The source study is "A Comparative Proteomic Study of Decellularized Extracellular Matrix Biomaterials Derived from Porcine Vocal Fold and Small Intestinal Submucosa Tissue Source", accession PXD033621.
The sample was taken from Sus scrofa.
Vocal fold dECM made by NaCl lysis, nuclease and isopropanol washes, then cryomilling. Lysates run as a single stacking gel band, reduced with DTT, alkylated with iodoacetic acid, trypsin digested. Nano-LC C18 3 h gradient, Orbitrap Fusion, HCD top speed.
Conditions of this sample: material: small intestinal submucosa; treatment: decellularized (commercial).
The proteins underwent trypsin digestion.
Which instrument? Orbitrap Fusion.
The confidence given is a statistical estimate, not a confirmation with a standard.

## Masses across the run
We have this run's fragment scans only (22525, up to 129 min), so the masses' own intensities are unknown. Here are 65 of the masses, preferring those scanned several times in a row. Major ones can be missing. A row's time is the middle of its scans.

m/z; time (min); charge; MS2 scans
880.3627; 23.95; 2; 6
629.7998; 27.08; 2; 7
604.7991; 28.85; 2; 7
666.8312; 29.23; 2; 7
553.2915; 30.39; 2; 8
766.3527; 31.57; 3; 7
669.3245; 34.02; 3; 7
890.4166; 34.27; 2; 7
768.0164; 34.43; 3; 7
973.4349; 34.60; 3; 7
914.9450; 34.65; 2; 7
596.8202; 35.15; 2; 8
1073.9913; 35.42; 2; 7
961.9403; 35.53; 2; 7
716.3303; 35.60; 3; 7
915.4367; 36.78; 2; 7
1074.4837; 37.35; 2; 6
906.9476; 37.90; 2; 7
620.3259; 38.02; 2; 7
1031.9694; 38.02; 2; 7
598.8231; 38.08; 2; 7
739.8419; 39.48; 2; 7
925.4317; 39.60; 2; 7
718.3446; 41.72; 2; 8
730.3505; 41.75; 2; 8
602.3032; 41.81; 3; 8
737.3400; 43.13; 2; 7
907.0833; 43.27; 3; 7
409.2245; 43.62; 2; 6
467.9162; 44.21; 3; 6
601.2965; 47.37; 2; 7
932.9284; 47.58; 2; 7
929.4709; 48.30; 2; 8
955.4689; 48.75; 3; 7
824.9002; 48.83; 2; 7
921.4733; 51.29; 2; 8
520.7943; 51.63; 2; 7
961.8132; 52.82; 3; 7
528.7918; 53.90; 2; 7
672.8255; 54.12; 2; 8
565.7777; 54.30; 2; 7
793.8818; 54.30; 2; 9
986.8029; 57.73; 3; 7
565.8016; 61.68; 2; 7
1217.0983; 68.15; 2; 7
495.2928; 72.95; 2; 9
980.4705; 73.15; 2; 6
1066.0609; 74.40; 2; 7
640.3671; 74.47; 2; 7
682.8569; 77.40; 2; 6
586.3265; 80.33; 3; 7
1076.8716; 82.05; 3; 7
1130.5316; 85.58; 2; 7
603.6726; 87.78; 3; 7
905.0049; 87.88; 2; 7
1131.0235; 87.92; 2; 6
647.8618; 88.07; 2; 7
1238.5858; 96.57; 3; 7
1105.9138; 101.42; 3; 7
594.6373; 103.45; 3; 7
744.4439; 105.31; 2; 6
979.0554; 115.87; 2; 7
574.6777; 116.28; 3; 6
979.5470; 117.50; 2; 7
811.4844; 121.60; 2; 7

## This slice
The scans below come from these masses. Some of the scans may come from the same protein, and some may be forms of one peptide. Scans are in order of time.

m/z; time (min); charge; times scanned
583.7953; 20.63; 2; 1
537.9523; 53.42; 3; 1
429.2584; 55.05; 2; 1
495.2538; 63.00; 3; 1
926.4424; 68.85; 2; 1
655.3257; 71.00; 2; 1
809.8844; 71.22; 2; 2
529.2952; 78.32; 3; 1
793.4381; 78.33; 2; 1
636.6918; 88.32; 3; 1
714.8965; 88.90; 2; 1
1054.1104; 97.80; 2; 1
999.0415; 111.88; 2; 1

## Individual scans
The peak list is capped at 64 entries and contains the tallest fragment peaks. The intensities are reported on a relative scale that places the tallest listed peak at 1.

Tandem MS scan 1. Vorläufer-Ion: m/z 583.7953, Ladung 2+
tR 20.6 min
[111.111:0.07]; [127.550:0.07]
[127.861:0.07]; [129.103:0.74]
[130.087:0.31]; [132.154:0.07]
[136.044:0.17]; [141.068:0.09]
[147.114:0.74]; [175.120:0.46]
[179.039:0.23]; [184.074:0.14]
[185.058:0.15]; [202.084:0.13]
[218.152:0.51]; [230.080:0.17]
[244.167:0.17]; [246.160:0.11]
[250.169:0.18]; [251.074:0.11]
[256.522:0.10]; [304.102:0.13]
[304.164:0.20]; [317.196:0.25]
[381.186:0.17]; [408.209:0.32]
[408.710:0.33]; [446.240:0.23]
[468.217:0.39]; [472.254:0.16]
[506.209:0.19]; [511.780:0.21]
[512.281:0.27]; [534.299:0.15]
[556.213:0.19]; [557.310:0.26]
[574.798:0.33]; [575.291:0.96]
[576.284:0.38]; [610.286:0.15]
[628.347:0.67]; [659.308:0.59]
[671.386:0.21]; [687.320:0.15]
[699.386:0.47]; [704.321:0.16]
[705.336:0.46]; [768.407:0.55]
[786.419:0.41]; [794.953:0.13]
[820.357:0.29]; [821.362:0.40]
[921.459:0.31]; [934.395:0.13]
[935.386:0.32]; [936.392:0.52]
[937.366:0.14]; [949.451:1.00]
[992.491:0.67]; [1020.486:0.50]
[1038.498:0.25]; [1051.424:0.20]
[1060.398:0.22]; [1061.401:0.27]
Assignment: RLESAAASM[Dioxidation]AK (prob. 0.90)
Assignments:
129.10,y1-H2O
130.09,y1-NH3
147.11,y1
218.15,y2
251.07,SM[Dioxidation] internal
381.19,y3
468.22,y4
557.31,b5
574.80,precursor-H2O^2
575.29,precursor-NH3^2
628.35,b6
671.39,a7
699.39,b7
768.41,b8-H2O
786.42,b8
921.46,a9
949.45,b9
992.49,y10-H2O
1020.49,b10

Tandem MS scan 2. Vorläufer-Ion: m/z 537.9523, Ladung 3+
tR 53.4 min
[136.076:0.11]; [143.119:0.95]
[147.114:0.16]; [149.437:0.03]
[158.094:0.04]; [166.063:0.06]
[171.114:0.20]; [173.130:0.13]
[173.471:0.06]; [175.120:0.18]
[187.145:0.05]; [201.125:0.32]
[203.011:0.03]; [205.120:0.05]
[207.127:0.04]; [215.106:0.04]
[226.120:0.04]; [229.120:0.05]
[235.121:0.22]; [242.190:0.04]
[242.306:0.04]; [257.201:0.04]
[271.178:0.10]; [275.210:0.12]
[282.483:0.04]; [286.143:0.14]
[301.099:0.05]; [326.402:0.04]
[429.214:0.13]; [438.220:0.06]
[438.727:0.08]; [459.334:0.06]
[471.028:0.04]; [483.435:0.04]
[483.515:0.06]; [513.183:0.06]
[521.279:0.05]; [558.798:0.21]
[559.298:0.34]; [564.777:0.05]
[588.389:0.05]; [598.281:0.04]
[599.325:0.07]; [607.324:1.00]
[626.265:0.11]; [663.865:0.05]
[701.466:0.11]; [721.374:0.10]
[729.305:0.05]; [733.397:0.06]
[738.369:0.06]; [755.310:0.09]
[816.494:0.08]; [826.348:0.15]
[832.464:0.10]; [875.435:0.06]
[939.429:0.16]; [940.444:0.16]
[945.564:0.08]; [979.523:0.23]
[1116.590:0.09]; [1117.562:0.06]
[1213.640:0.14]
Assignment: AVDIPHM[Dioxidation]DIEALKK (prob. 0.90)
Assignments:
143.12,a2
147.11,y1
171.11,b2
201.13,DI-CO internal
207.13,PH-CO internal
215.11,VD internal
229.12,DI internal
235.12,PH internal
242.19,LK internal
257.20,y2-H2O
275.21,y2
286.14,b3
301.10,HM[Dioxidation] internal
459.33,y4
513.18,PHM[Dioxidation]D internal
558.80,y9^2
607.32,y10^2
626.27,PHM[Dioxidation]DI internal
663.87,y11^2
701.47,y6
721.37,y12^2
755.31,PHM[Dioxidation]DIE internal
816.49,y7
979.52,y8
1116.59,y9
1213.64,y10

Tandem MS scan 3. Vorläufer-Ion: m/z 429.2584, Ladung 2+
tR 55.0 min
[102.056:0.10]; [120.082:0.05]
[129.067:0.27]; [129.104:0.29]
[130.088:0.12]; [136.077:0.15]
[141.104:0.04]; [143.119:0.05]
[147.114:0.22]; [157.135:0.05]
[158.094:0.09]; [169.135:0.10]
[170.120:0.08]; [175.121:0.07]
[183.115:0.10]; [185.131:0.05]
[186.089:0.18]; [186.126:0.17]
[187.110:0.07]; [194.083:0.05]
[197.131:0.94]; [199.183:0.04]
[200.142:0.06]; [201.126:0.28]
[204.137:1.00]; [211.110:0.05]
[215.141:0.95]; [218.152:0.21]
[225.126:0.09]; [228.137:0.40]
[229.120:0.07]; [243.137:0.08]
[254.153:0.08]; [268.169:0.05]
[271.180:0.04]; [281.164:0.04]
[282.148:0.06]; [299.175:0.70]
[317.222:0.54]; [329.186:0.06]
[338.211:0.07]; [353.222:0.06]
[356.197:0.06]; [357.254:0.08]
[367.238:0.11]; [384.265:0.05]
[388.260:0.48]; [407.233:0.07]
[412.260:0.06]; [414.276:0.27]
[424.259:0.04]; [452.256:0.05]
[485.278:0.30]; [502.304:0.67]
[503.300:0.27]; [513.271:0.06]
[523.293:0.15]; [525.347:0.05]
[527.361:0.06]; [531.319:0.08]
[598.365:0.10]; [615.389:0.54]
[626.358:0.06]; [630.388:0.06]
Assignment: EILNALGK (prob. 0.99)
Assignments:
102.06,a1
129.10,y1-H2O
130.09,y1-NH3
147.11,y1
157.14,AL-CO internal
158.09,NA-CO internal
185.13,AL internal
186.09,NA internal
186.13,y2-H2O
187.11,y2-NH3
200.14,LN-CO internal
204.14,y2
215.14,a2
225.13,b2-H2O
228.14,LN internal
243.14,b2
299.18,LNA internal
317.22,y3
338.21,b3-H2O
356.20,NALG internal
388.26,y4
412.26,ILNA internal
452.26,b4-H2O
485.28,y5-NH3
502.30,y5
523.29,b5-H2O
598.37,y6-NH3
615.39,y6

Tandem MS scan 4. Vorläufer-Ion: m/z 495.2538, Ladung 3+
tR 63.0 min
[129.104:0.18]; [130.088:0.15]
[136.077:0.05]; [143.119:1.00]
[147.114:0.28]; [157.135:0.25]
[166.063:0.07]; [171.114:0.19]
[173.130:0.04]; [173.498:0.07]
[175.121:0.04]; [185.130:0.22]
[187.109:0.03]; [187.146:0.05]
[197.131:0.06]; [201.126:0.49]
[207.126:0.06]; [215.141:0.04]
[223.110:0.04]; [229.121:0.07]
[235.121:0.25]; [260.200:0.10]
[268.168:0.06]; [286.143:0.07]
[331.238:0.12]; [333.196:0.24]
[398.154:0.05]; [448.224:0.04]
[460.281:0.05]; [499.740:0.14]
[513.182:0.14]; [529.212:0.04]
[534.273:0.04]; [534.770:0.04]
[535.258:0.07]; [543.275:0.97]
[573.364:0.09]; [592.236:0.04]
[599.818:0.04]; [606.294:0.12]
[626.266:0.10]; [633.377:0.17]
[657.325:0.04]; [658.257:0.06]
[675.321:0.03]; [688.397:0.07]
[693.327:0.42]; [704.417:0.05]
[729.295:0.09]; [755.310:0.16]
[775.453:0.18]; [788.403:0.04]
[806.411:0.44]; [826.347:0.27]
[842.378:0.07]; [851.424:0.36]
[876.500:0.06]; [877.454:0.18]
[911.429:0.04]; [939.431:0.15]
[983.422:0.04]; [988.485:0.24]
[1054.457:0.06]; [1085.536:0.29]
Against scan 2, the neutral mass is about 128.10 Da lighter. Shared peaks include that scan's b2, b3 and y1. Moved by the same mass: that scan's y4 to 331.24 (y3 here), y6 to 573.36 (y5 here), y7 to 688.40 (y6 here), y8 to 851.42 (y7 here), y9 to 988.49 (y8 here).
Assignment: AVDIPHM[Dioxidation]DIEALK (prob. 0.90)
Assignments:
129.10,y1-H2O
130.09,y1-NH3
143.12,a2
147.11,y1
157.14,AL-CO internal
171.11,b2
185.13,AL internal
201.13,DI-CO internal
207.13,PH-CO internal
229.12,DI internal
235.12,PH internal
260.20,y2
286.14,b3
331.24,y3
398.15,PHM[Dioxidation] internal
460.28,y4
513.18,PHM[Dioxidation]D internal
529.21,HM[Dioxidation]DI internal
534.27,y9-H2O^2
534.77,y9-H2O^2 iso1
543.28,y9^2
573.36,y5
599.82,y10^2
626.27,PHM[Dioxidation]DI internal
657.33,y11^2
688.40,y6
755.31,PHM[Dioxidation]DIE internal
851.42,y7
988.49,y8
1085.54,y9

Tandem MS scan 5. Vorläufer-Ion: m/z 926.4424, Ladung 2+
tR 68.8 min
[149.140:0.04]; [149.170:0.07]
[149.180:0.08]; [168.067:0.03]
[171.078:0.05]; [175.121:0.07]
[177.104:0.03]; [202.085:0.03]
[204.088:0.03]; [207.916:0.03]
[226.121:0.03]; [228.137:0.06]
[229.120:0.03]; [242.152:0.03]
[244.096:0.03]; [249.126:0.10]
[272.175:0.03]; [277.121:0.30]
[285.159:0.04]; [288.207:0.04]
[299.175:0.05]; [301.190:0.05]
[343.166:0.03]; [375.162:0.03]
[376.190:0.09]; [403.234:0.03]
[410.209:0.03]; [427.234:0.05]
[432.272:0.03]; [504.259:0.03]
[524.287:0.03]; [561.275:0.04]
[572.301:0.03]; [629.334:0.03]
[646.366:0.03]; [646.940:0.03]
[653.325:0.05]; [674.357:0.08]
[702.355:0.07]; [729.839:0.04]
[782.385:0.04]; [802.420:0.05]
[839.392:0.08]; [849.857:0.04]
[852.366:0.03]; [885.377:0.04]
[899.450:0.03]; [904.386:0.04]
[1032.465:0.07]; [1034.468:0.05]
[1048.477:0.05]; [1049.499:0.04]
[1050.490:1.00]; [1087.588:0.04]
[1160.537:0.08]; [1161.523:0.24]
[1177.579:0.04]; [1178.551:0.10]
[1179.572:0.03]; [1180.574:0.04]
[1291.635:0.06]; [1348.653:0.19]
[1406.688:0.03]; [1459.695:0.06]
Assignment: FEVQGLQPNGEEM[Dioxidation]TLK (prob. 0.85); or anything else (prob. 0.15)
Assignments:
226.12,QP internal
228.14,VQ internal
229.12,EV internal
242.15,LQ internal
249.13,a2
277.12,b2
285.16,VQG internal
299.18,QGL internal
376.19,b3
427.23,QGLQ internal
524.29,y4
561.28,b5
646.37,a6
653.33,y5
674.36,b6
802.42,b7
839.39,y7
1050.49,y9
1160.54,y10-H2O
1161.52,y10-NH3
1178.55,y10
1291.64,y11
1348.65,y12
1459.70,y13-NH3

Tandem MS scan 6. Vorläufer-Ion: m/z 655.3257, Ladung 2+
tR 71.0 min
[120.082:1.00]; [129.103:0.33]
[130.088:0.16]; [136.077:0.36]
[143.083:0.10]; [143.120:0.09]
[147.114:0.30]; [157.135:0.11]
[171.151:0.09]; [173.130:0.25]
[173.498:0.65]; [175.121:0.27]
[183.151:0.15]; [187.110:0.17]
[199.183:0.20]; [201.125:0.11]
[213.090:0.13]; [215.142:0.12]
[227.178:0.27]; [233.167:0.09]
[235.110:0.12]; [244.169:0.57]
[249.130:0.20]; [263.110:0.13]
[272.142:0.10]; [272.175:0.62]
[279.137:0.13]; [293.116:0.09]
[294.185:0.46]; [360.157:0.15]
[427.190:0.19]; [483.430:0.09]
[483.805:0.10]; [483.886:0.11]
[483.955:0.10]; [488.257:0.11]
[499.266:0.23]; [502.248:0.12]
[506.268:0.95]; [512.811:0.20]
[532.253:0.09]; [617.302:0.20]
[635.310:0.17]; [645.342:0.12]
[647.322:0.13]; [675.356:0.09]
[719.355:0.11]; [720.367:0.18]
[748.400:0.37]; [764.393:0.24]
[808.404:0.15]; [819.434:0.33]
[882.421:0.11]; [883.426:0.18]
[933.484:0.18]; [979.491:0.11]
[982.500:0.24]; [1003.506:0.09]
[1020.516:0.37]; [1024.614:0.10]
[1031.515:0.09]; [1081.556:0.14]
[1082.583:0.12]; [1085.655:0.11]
Assignment: AAFSNALEPDFK (prob. 0.99)
Assignments:
120.08,immonium F
129.10,y1-H2O
130.09,y1-NH3
143.08,b2
147.11,y1
272.14,b3-H2O
294.19,y2
488.26,y4-H2O
502.25,y9-NH3^2
506.27,y4
617.30,y5-H2O
635.31,y5
675.36,b7
748.40,y6
819.43,y7
933.48,y8
1020.52,y9

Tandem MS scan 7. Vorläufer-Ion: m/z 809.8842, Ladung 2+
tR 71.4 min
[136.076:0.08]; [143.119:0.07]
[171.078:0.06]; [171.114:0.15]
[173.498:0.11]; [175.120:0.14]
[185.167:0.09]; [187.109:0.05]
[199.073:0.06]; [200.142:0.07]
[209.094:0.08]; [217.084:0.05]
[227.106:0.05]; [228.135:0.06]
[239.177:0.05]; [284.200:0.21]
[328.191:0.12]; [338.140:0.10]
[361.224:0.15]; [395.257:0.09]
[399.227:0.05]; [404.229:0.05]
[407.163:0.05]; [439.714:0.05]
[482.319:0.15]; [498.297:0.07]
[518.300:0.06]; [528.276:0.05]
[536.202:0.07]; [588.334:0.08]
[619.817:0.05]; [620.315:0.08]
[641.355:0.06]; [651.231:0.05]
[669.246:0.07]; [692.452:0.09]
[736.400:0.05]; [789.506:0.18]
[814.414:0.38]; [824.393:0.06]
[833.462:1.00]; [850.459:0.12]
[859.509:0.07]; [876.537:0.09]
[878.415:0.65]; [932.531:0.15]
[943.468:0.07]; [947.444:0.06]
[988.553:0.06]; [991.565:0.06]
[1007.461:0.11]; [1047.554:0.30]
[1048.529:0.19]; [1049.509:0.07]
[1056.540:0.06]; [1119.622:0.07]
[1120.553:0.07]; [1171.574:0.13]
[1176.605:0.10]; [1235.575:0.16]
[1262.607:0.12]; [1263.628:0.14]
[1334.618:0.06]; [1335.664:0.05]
Assignment: EPESEDVPAFEITR (prob. 0.99)
Assignments:
175.12,y1
209.09,b2-H2O
227.11,b2
338.14,b3-H2O
518.30,y4
669.25,b6-H2O
736.40,y6
833.46,y7
932.53,y8
1047.55,y9
1176.61,y10
1263.63,y11

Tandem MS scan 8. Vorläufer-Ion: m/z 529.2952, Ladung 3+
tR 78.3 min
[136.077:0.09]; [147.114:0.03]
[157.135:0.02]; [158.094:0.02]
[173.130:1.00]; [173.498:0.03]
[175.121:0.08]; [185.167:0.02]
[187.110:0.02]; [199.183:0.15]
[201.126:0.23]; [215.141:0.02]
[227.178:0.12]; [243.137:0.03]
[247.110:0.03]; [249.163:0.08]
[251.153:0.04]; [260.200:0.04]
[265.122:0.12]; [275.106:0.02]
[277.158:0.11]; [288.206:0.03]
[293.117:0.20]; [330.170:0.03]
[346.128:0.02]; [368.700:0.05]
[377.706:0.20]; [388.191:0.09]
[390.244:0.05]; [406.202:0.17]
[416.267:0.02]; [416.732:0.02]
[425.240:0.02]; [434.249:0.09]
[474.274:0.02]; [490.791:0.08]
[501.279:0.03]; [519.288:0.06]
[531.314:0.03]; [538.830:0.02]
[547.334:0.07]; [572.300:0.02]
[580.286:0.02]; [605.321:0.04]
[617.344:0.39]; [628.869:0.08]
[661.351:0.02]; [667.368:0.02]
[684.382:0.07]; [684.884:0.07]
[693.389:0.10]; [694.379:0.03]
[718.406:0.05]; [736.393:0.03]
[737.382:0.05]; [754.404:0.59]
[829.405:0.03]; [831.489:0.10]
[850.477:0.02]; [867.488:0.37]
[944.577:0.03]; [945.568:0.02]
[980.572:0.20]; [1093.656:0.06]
Assignment: SLEYLLLHSNQLR (prob. 0.99)
Assignments:
136.08,immonium Y
158.09,y1-NH3
173.13,a2
175.12,y1
201.13,b2
215.14,LE-CO internal
243.14,LE internal
249.16,YL-CO internal
251.15,LH internal
265.12,EY-CO internal
275.11,EY-H2O internal
277.16,YL internal
288.21,y2
293.12,EY internal
330.17,b3
368.70,y6-H2O^2
377.71,y6^2
388.19,LEY-H2O internal
390.24,YLL internal
406.20,LEY internal
416.27,y3
425.24,y7-H2O^2
434.25,y7^2
490.79,y8^2
519.29,LEYL internal
547.33,y9^2
617.34,y5
628.87,y10^2
684.38,y11-H2O^2
684.88,y11-H2O^2 iso1
693.39,y11^2
736.39,y6-H2O
737.38,y6-NH3
754.40,y6
867.49,y7
980.57,y8
1093.66,y9
Apparently also in the isolation window: ILLITEDLK, 2+, precursor 529.33. Ions: y1 147.11, b2 227.18, y2 260.20, y5 605.32, y6 718.41, y7 831.49, y8 944.58

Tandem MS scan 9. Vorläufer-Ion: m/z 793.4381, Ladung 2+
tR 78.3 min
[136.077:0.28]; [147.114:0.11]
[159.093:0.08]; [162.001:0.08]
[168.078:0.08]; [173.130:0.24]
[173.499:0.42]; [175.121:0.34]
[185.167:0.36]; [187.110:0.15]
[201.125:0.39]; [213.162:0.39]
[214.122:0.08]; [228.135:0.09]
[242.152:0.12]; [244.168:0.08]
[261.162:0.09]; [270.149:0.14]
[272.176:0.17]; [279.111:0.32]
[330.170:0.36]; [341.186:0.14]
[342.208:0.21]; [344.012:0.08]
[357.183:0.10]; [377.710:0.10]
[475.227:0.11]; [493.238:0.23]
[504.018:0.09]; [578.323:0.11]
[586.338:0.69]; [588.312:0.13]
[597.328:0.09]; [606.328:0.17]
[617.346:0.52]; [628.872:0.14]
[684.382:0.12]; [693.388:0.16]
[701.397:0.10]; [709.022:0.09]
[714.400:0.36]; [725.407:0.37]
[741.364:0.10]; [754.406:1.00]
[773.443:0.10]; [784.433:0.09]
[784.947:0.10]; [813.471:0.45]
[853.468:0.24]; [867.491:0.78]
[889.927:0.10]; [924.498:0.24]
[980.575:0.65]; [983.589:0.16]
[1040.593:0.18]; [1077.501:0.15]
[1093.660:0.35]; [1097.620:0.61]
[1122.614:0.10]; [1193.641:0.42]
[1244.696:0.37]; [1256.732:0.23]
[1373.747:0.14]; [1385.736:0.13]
Same neutral mass as scan 8, at another charge and at about the same time. Recurring here: that scan's y5, y6, y6^2, y7, y8, y9, y10^2 and y11^2.
Assignment: SLEYLLLHSNQLR (prob. 0.99)
Assignments:
136.08,immonium Y
173.13,a2
175.12,y1
201.13,b2
242.15,QL internal
330.17,b3
377.71,y6^2
475.23,b4-H2O
493.24,b4
588.31,b5-H2O
617.35,y5
628.87,y10^2
684.38,y11-H2O^2
693.39,y11^2
701.40,b6-H2O
754.41,y6
867.49,y7
980.58,y8
1093.66,y9
1256.73,y10

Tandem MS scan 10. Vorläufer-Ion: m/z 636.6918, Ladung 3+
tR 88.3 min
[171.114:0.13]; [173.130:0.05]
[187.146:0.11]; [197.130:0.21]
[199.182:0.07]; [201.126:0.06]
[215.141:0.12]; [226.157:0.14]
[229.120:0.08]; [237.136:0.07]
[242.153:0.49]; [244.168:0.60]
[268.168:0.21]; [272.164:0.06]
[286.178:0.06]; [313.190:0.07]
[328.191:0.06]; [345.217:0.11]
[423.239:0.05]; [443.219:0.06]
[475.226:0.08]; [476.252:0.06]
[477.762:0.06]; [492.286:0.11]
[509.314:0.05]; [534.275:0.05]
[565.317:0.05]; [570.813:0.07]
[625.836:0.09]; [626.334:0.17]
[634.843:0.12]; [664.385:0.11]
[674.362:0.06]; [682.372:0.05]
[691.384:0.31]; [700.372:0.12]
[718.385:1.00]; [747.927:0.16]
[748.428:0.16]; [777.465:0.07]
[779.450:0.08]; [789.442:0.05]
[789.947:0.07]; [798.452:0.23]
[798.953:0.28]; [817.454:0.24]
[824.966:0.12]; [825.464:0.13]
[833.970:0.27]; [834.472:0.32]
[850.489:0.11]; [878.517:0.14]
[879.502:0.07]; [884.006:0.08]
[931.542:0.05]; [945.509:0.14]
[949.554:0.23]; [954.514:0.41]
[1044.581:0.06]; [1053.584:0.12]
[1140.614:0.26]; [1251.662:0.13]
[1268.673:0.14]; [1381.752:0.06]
Assignment: AAVATLLQSVHVPEFTPK (prob. 0.99)
Assignments:
171.11,AV internal
187.15,TL-CO internal
197.13,VP internal
215.14,TL internal
226.16,y2-H2O
237.14,VH internal
242.15,b3
244.17,y2
268.17,ATL-H2O internal
272.16,VAT internal
286.18,ATL internal
313.19,b4
328.19,y3-NH3
345.22,y3
423.24,SVHV internal
475.23,PEFT internal
477.76,y8^2
492.29,y4
509.31,b6-H2O
570.81,y10^2
625.84,y11-H2O^2
626.33,y11-NH3^2
634.84,y11^2
691.38,y12^2
700.37,y6-H2O
718.39,y6
747.93,y13^2
748.43,y13^2 iso1
789.44,y14-H2O^2
789.95,y14-H2O^2 iso1
798.45,y14^2
798.95,y14^2 iso1
817.45,y7
824.97,y15-H2O^2
825.46,y15-NH3^2
833.97,y15^2
834.47,y15^2 iso1
954.51,y8
1053.58,y9
1140.61,y10
1268.67,y11
1381.75,y12

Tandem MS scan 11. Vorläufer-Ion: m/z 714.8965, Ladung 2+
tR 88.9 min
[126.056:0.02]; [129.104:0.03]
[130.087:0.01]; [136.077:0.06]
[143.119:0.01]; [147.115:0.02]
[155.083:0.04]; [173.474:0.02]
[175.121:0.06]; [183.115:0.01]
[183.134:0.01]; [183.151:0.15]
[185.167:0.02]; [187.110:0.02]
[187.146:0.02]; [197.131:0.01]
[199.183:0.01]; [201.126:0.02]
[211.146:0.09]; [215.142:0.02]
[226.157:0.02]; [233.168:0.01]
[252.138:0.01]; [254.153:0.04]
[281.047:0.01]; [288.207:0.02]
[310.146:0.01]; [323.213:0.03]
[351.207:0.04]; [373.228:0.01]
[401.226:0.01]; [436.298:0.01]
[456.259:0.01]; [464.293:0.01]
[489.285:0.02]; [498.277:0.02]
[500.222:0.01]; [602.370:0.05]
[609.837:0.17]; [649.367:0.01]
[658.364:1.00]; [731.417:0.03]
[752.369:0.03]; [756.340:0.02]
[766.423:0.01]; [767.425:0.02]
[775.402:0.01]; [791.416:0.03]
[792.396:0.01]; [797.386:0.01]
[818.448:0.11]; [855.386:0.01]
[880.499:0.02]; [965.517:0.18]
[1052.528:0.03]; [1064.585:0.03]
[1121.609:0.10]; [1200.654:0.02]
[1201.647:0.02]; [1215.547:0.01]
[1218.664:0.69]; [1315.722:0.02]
Assignment: IPPGVFSELSNLR (prob. 0.99)
Assignments:
155.08,PG internal
175.12,y1
183.12,LS-H2O internal
183.15,a2
201.13,LS internal
211.15,b2
252.14,PPG internal
254.15,PGV internal
288.21,y2
351.21,PPGV internal
401.23,PGVF internal
436.30,a5
464.29,b5
489.29,y4
498.28,PPGVF internal
602.37,y5
609.84,y11^2
658.36,y12^2
731.42,y6
818.45,y7
965.52,y8
1064.59,y9
1121.61,y10
1200.65,y11-H2O
1201.65,y11-NH3
1218.66,y11
1315.72,y12

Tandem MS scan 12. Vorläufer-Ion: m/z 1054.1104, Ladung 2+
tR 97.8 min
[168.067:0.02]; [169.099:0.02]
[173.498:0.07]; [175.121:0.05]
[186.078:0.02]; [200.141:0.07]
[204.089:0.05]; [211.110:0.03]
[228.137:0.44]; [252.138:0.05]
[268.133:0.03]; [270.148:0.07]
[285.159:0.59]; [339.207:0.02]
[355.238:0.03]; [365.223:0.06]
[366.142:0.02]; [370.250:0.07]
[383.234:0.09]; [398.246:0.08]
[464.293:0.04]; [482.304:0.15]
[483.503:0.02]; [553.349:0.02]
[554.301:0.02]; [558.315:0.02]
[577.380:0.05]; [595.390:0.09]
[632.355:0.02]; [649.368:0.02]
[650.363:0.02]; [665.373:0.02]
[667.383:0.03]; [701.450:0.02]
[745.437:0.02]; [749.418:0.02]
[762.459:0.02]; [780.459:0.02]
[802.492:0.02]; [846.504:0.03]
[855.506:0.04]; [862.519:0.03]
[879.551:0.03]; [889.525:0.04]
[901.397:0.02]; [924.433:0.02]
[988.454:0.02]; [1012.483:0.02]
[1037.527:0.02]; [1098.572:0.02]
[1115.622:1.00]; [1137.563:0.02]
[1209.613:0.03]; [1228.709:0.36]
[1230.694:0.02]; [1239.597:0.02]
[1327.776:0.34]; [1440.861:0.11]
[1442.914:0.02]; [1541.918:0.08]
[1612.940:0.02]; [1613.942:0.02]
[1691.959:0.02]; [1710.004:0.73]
Assignment: NLGIPATIVLPESTSLQVVR (prob. 0.99)
Assignments:
169.10,PA internal
175.12,y1
200.14,a2
211.11,b2-NH3
228.14,b2
252.14,PAT-H2O internal
268.13,b3-NH3
270.15,PAT internal
285.16,b3
339.21,GIPA internal
370.25,a4
383.23,IPAT internal
398.25,b4
482.30,PATIV internal
558.32,y10^2
595.39,PATIVL internal
649.37,b7-H2O
650.36,b7-NH3
667.38,b7
762.46,b8-H2O
802.49,y7
846.50,y16-H2O^2
855.51,y16^2
862.52,b9-NH3
879.55,b9
889.53,y8
1115.62,y10
1228.71,y11
1327.78,y12
1440.86,y13
1541.92,y14
1612.94,y15
1613.94,y15 iso1
1710.00,y16

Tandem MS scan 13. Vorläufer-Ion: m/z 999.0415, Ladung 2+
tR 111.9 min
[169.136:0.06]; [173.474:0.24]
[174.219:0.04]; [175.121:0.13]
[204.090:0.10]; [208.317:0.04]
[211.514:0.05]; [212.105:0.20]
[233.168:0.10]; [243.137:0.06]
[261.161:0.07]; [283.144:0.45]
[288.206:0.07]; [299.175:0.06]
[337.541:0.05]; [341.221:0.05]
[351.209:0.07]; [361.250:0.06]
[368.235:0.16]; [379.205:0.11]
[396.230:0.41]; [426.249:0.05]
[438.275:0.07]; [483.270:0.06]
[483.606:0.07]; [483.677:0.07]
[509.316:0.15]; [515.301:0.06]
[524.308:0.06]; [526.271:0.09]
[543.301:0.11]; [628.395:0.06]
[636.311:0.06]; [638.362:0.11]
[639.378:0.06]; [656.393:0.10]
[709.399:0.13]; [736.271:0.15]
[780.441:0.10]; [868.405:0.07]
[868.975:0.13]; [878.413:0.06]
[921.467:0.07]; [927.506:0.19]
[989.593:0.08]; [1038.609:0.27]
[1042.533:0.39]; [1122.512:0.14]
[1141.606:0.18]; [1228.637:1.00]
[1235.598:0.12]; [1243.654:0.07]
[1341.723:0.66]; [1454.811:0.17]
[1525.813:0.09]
Assignment: FLPNALISVDFAANYLTK (prob. 0.99)
Assignments:
212.11,PN internal
233.17,a2
261.16,b2
283.14,PNA internal
299.18,NAL internal
361.25,y3
396.23,LPNA internal
509.32,PNALI internal
515.30,a5
526.27,b5-NH3
543.30,b5
628.40,a6
638.36,y5
656.39,b6
709.40,y6
780.44,y7
868.98,y16^2
927.51,y8
1042.53,y9
1141.61,y10
1228.64,y11
1341.72,y12
1454.81,y13

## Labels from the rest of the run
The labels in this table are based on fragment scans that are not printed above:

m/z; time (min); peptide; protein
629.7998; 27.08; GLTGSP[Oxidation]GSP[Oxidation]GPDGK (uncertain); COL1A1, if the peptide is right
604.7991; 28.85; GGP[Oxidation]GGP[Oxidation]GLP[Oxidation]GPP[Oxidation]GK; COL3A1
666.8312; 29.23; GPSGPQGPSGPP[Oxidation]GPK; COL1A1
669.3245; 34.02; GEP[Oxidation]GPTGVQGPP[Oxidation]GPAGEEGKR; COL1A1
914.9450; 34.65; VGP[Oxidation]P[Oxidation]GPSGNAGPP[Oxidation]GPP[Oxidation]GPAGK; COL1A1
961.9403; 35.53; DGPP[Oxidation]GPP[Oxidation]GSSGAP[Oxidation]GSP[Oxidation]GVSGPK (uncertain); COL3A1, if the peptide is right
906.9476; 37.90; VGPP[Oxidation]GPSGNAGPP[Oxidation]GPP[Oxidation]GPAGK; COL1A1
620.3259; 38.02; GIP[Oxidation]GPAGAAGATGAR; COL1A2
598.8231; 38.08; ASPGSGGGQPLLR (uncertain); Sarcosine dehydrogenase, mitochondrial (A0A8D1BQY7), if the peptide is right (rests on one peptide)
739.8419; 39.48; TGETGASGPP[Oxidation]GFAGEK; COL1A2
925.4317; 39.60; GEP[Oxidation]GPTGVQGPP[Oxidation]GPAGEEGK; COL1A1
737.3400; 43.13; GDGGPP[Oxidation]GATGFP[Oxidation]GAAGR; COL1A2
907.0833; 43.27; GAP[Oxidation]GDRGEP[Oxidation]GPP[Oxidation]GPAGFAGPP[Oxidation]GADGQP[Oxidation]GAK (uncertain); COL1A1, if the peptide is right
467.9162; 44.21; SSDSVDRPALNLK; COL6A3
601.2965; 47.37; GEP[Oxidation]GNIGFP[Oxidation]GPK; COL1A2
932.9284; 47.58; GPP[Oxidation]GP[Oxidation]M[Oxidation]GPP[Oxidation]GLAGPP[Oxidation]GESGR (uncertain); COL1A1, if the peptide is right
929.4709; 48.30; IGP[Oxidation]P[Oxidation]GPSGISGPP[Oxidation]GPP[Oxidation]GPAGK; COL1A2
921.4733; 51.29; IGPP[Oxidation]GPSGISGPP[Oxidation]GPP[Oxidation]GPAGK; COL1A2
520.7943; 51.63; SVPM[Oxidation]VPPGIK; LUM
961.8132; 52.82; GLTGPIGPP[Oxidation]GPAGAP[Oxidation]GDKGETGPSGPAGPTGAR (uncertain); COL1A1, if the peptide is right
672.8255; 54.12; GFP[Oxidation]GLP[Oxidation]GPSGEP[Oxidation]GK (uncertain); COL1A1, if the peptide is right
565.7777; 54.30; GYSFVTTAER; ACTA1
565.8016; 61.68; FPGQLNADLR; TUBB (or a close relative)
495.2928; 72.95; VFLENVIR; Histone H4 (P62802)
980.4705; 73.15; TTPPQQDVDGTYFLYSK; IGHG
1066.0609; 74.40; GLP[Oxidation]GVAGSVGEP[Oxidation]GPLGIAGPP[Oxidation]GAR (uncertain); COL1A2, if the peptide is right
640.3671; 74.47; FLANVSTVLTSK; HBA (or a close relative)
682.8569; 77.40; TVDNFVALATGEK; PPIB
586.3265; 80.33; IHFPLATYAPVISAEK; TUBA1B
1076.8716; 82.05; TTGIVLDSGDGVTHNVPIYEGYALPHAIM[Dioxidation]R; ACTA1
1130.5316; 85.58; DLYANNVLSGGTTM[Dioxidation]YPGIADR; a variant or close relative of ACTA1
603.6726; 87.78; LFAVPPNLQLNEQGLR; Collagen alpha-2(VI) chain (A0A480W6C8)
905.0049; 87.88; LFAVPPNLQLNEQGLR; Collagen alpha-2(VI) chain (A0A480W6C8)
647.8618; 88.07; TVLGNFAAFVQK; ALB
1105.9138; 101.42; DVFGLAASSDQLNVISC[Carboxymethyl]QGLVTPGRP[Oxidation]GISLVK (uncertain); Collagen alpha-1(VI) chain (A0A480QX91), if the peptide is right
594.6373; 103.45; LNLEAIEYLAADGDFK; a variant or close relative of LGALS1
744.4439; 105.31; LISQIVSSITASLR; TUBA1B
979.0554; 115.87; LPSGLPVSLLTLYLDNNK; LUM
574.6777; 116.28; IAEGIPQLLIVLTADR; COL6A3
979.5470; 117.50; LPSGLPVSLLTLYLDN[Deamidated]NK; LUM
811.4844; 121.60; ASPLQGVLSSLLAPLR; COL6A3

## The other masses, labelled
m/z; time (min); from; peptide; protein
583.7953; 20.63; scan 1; RLESAAASM[Dioxidation]AK; ACADL
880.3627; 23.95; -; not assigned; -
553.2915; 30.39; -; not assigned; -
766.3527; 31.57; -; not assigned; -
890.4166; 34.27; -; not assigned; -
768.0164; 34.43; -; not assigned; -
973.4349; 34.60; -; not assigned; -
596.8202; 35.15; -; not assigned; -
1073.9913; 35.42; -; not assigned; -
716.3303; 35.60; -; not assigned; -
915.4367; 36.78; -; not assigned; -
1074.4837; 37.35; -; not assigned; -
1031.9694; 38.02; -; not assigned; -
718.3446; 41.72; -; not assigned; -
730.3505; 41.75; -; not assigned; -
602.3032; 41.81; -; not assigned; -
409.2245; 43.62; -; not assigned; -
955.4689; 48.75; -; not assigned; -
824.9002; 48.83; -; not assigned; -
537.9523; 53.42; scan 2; AVDIPHM[Dioxidation]DIEALKK; RPL10A
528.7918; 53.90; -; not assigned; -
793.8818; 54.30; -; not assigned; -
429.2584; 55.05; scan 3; EILNALGK; MAOA
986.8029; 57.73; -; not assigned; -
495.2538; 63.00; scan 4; AVDIPHM[Dioxidation]DIEALK; RPL10A
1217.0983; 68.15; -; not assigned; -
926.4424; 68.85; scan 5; FEVQGLQPNGEEM[Dioxidation]TLK; UBA1
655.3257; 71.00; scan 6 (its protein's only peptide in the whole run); AAFSNALEPDFK; DAG1 (rests on one peptide)
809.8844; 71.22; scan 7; EPESEDVPAFEITR; MAOA
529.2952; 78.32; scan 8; SLEYLLLHSNQLR; PODN
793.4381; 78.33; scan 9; SLEYLLLHSNQLR; PODN
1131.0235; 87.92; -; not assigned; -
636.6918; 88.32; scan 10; AAVATLLQSVHVPEFTPK; UBA1
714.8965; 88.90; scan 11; IPPGVFSELSNLR; PODN
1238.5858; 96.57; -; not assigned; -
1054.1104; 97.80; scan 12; NLGIPATIVLPESTSLQVVR; SDSL
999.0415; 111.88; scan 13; FLPNALISVDFAANYLTK; PODN

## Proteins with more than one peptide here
- Scans 2 and 4: 2 peptides of Large ribosomal subunit protein uL1 (RPL10A, P53027). These scans cover residues 79-92 of its 165 residues.
- Scans 3 and 7: 2 peptides of Amine oxidase [flavin-containing] A (MAOA, Q6Q2J0). These scans cover residues 458-465 and 475-488 of its 527 residues.
- Scans 5 and 10: 2 peptides of Ubiquitin-like modifier-activating enzyme 1 (UBA1, A0A5K1U589). These scans cover residues 808-825 and 981-996 of its 1081 residues.
- Scans 8, 9, 11 and 13: 3 peptides of Podocan (PODN, A0A8D1Y9A2). These scans cover residues 649-666, 738-750 and 819-831 of its 1097 residues.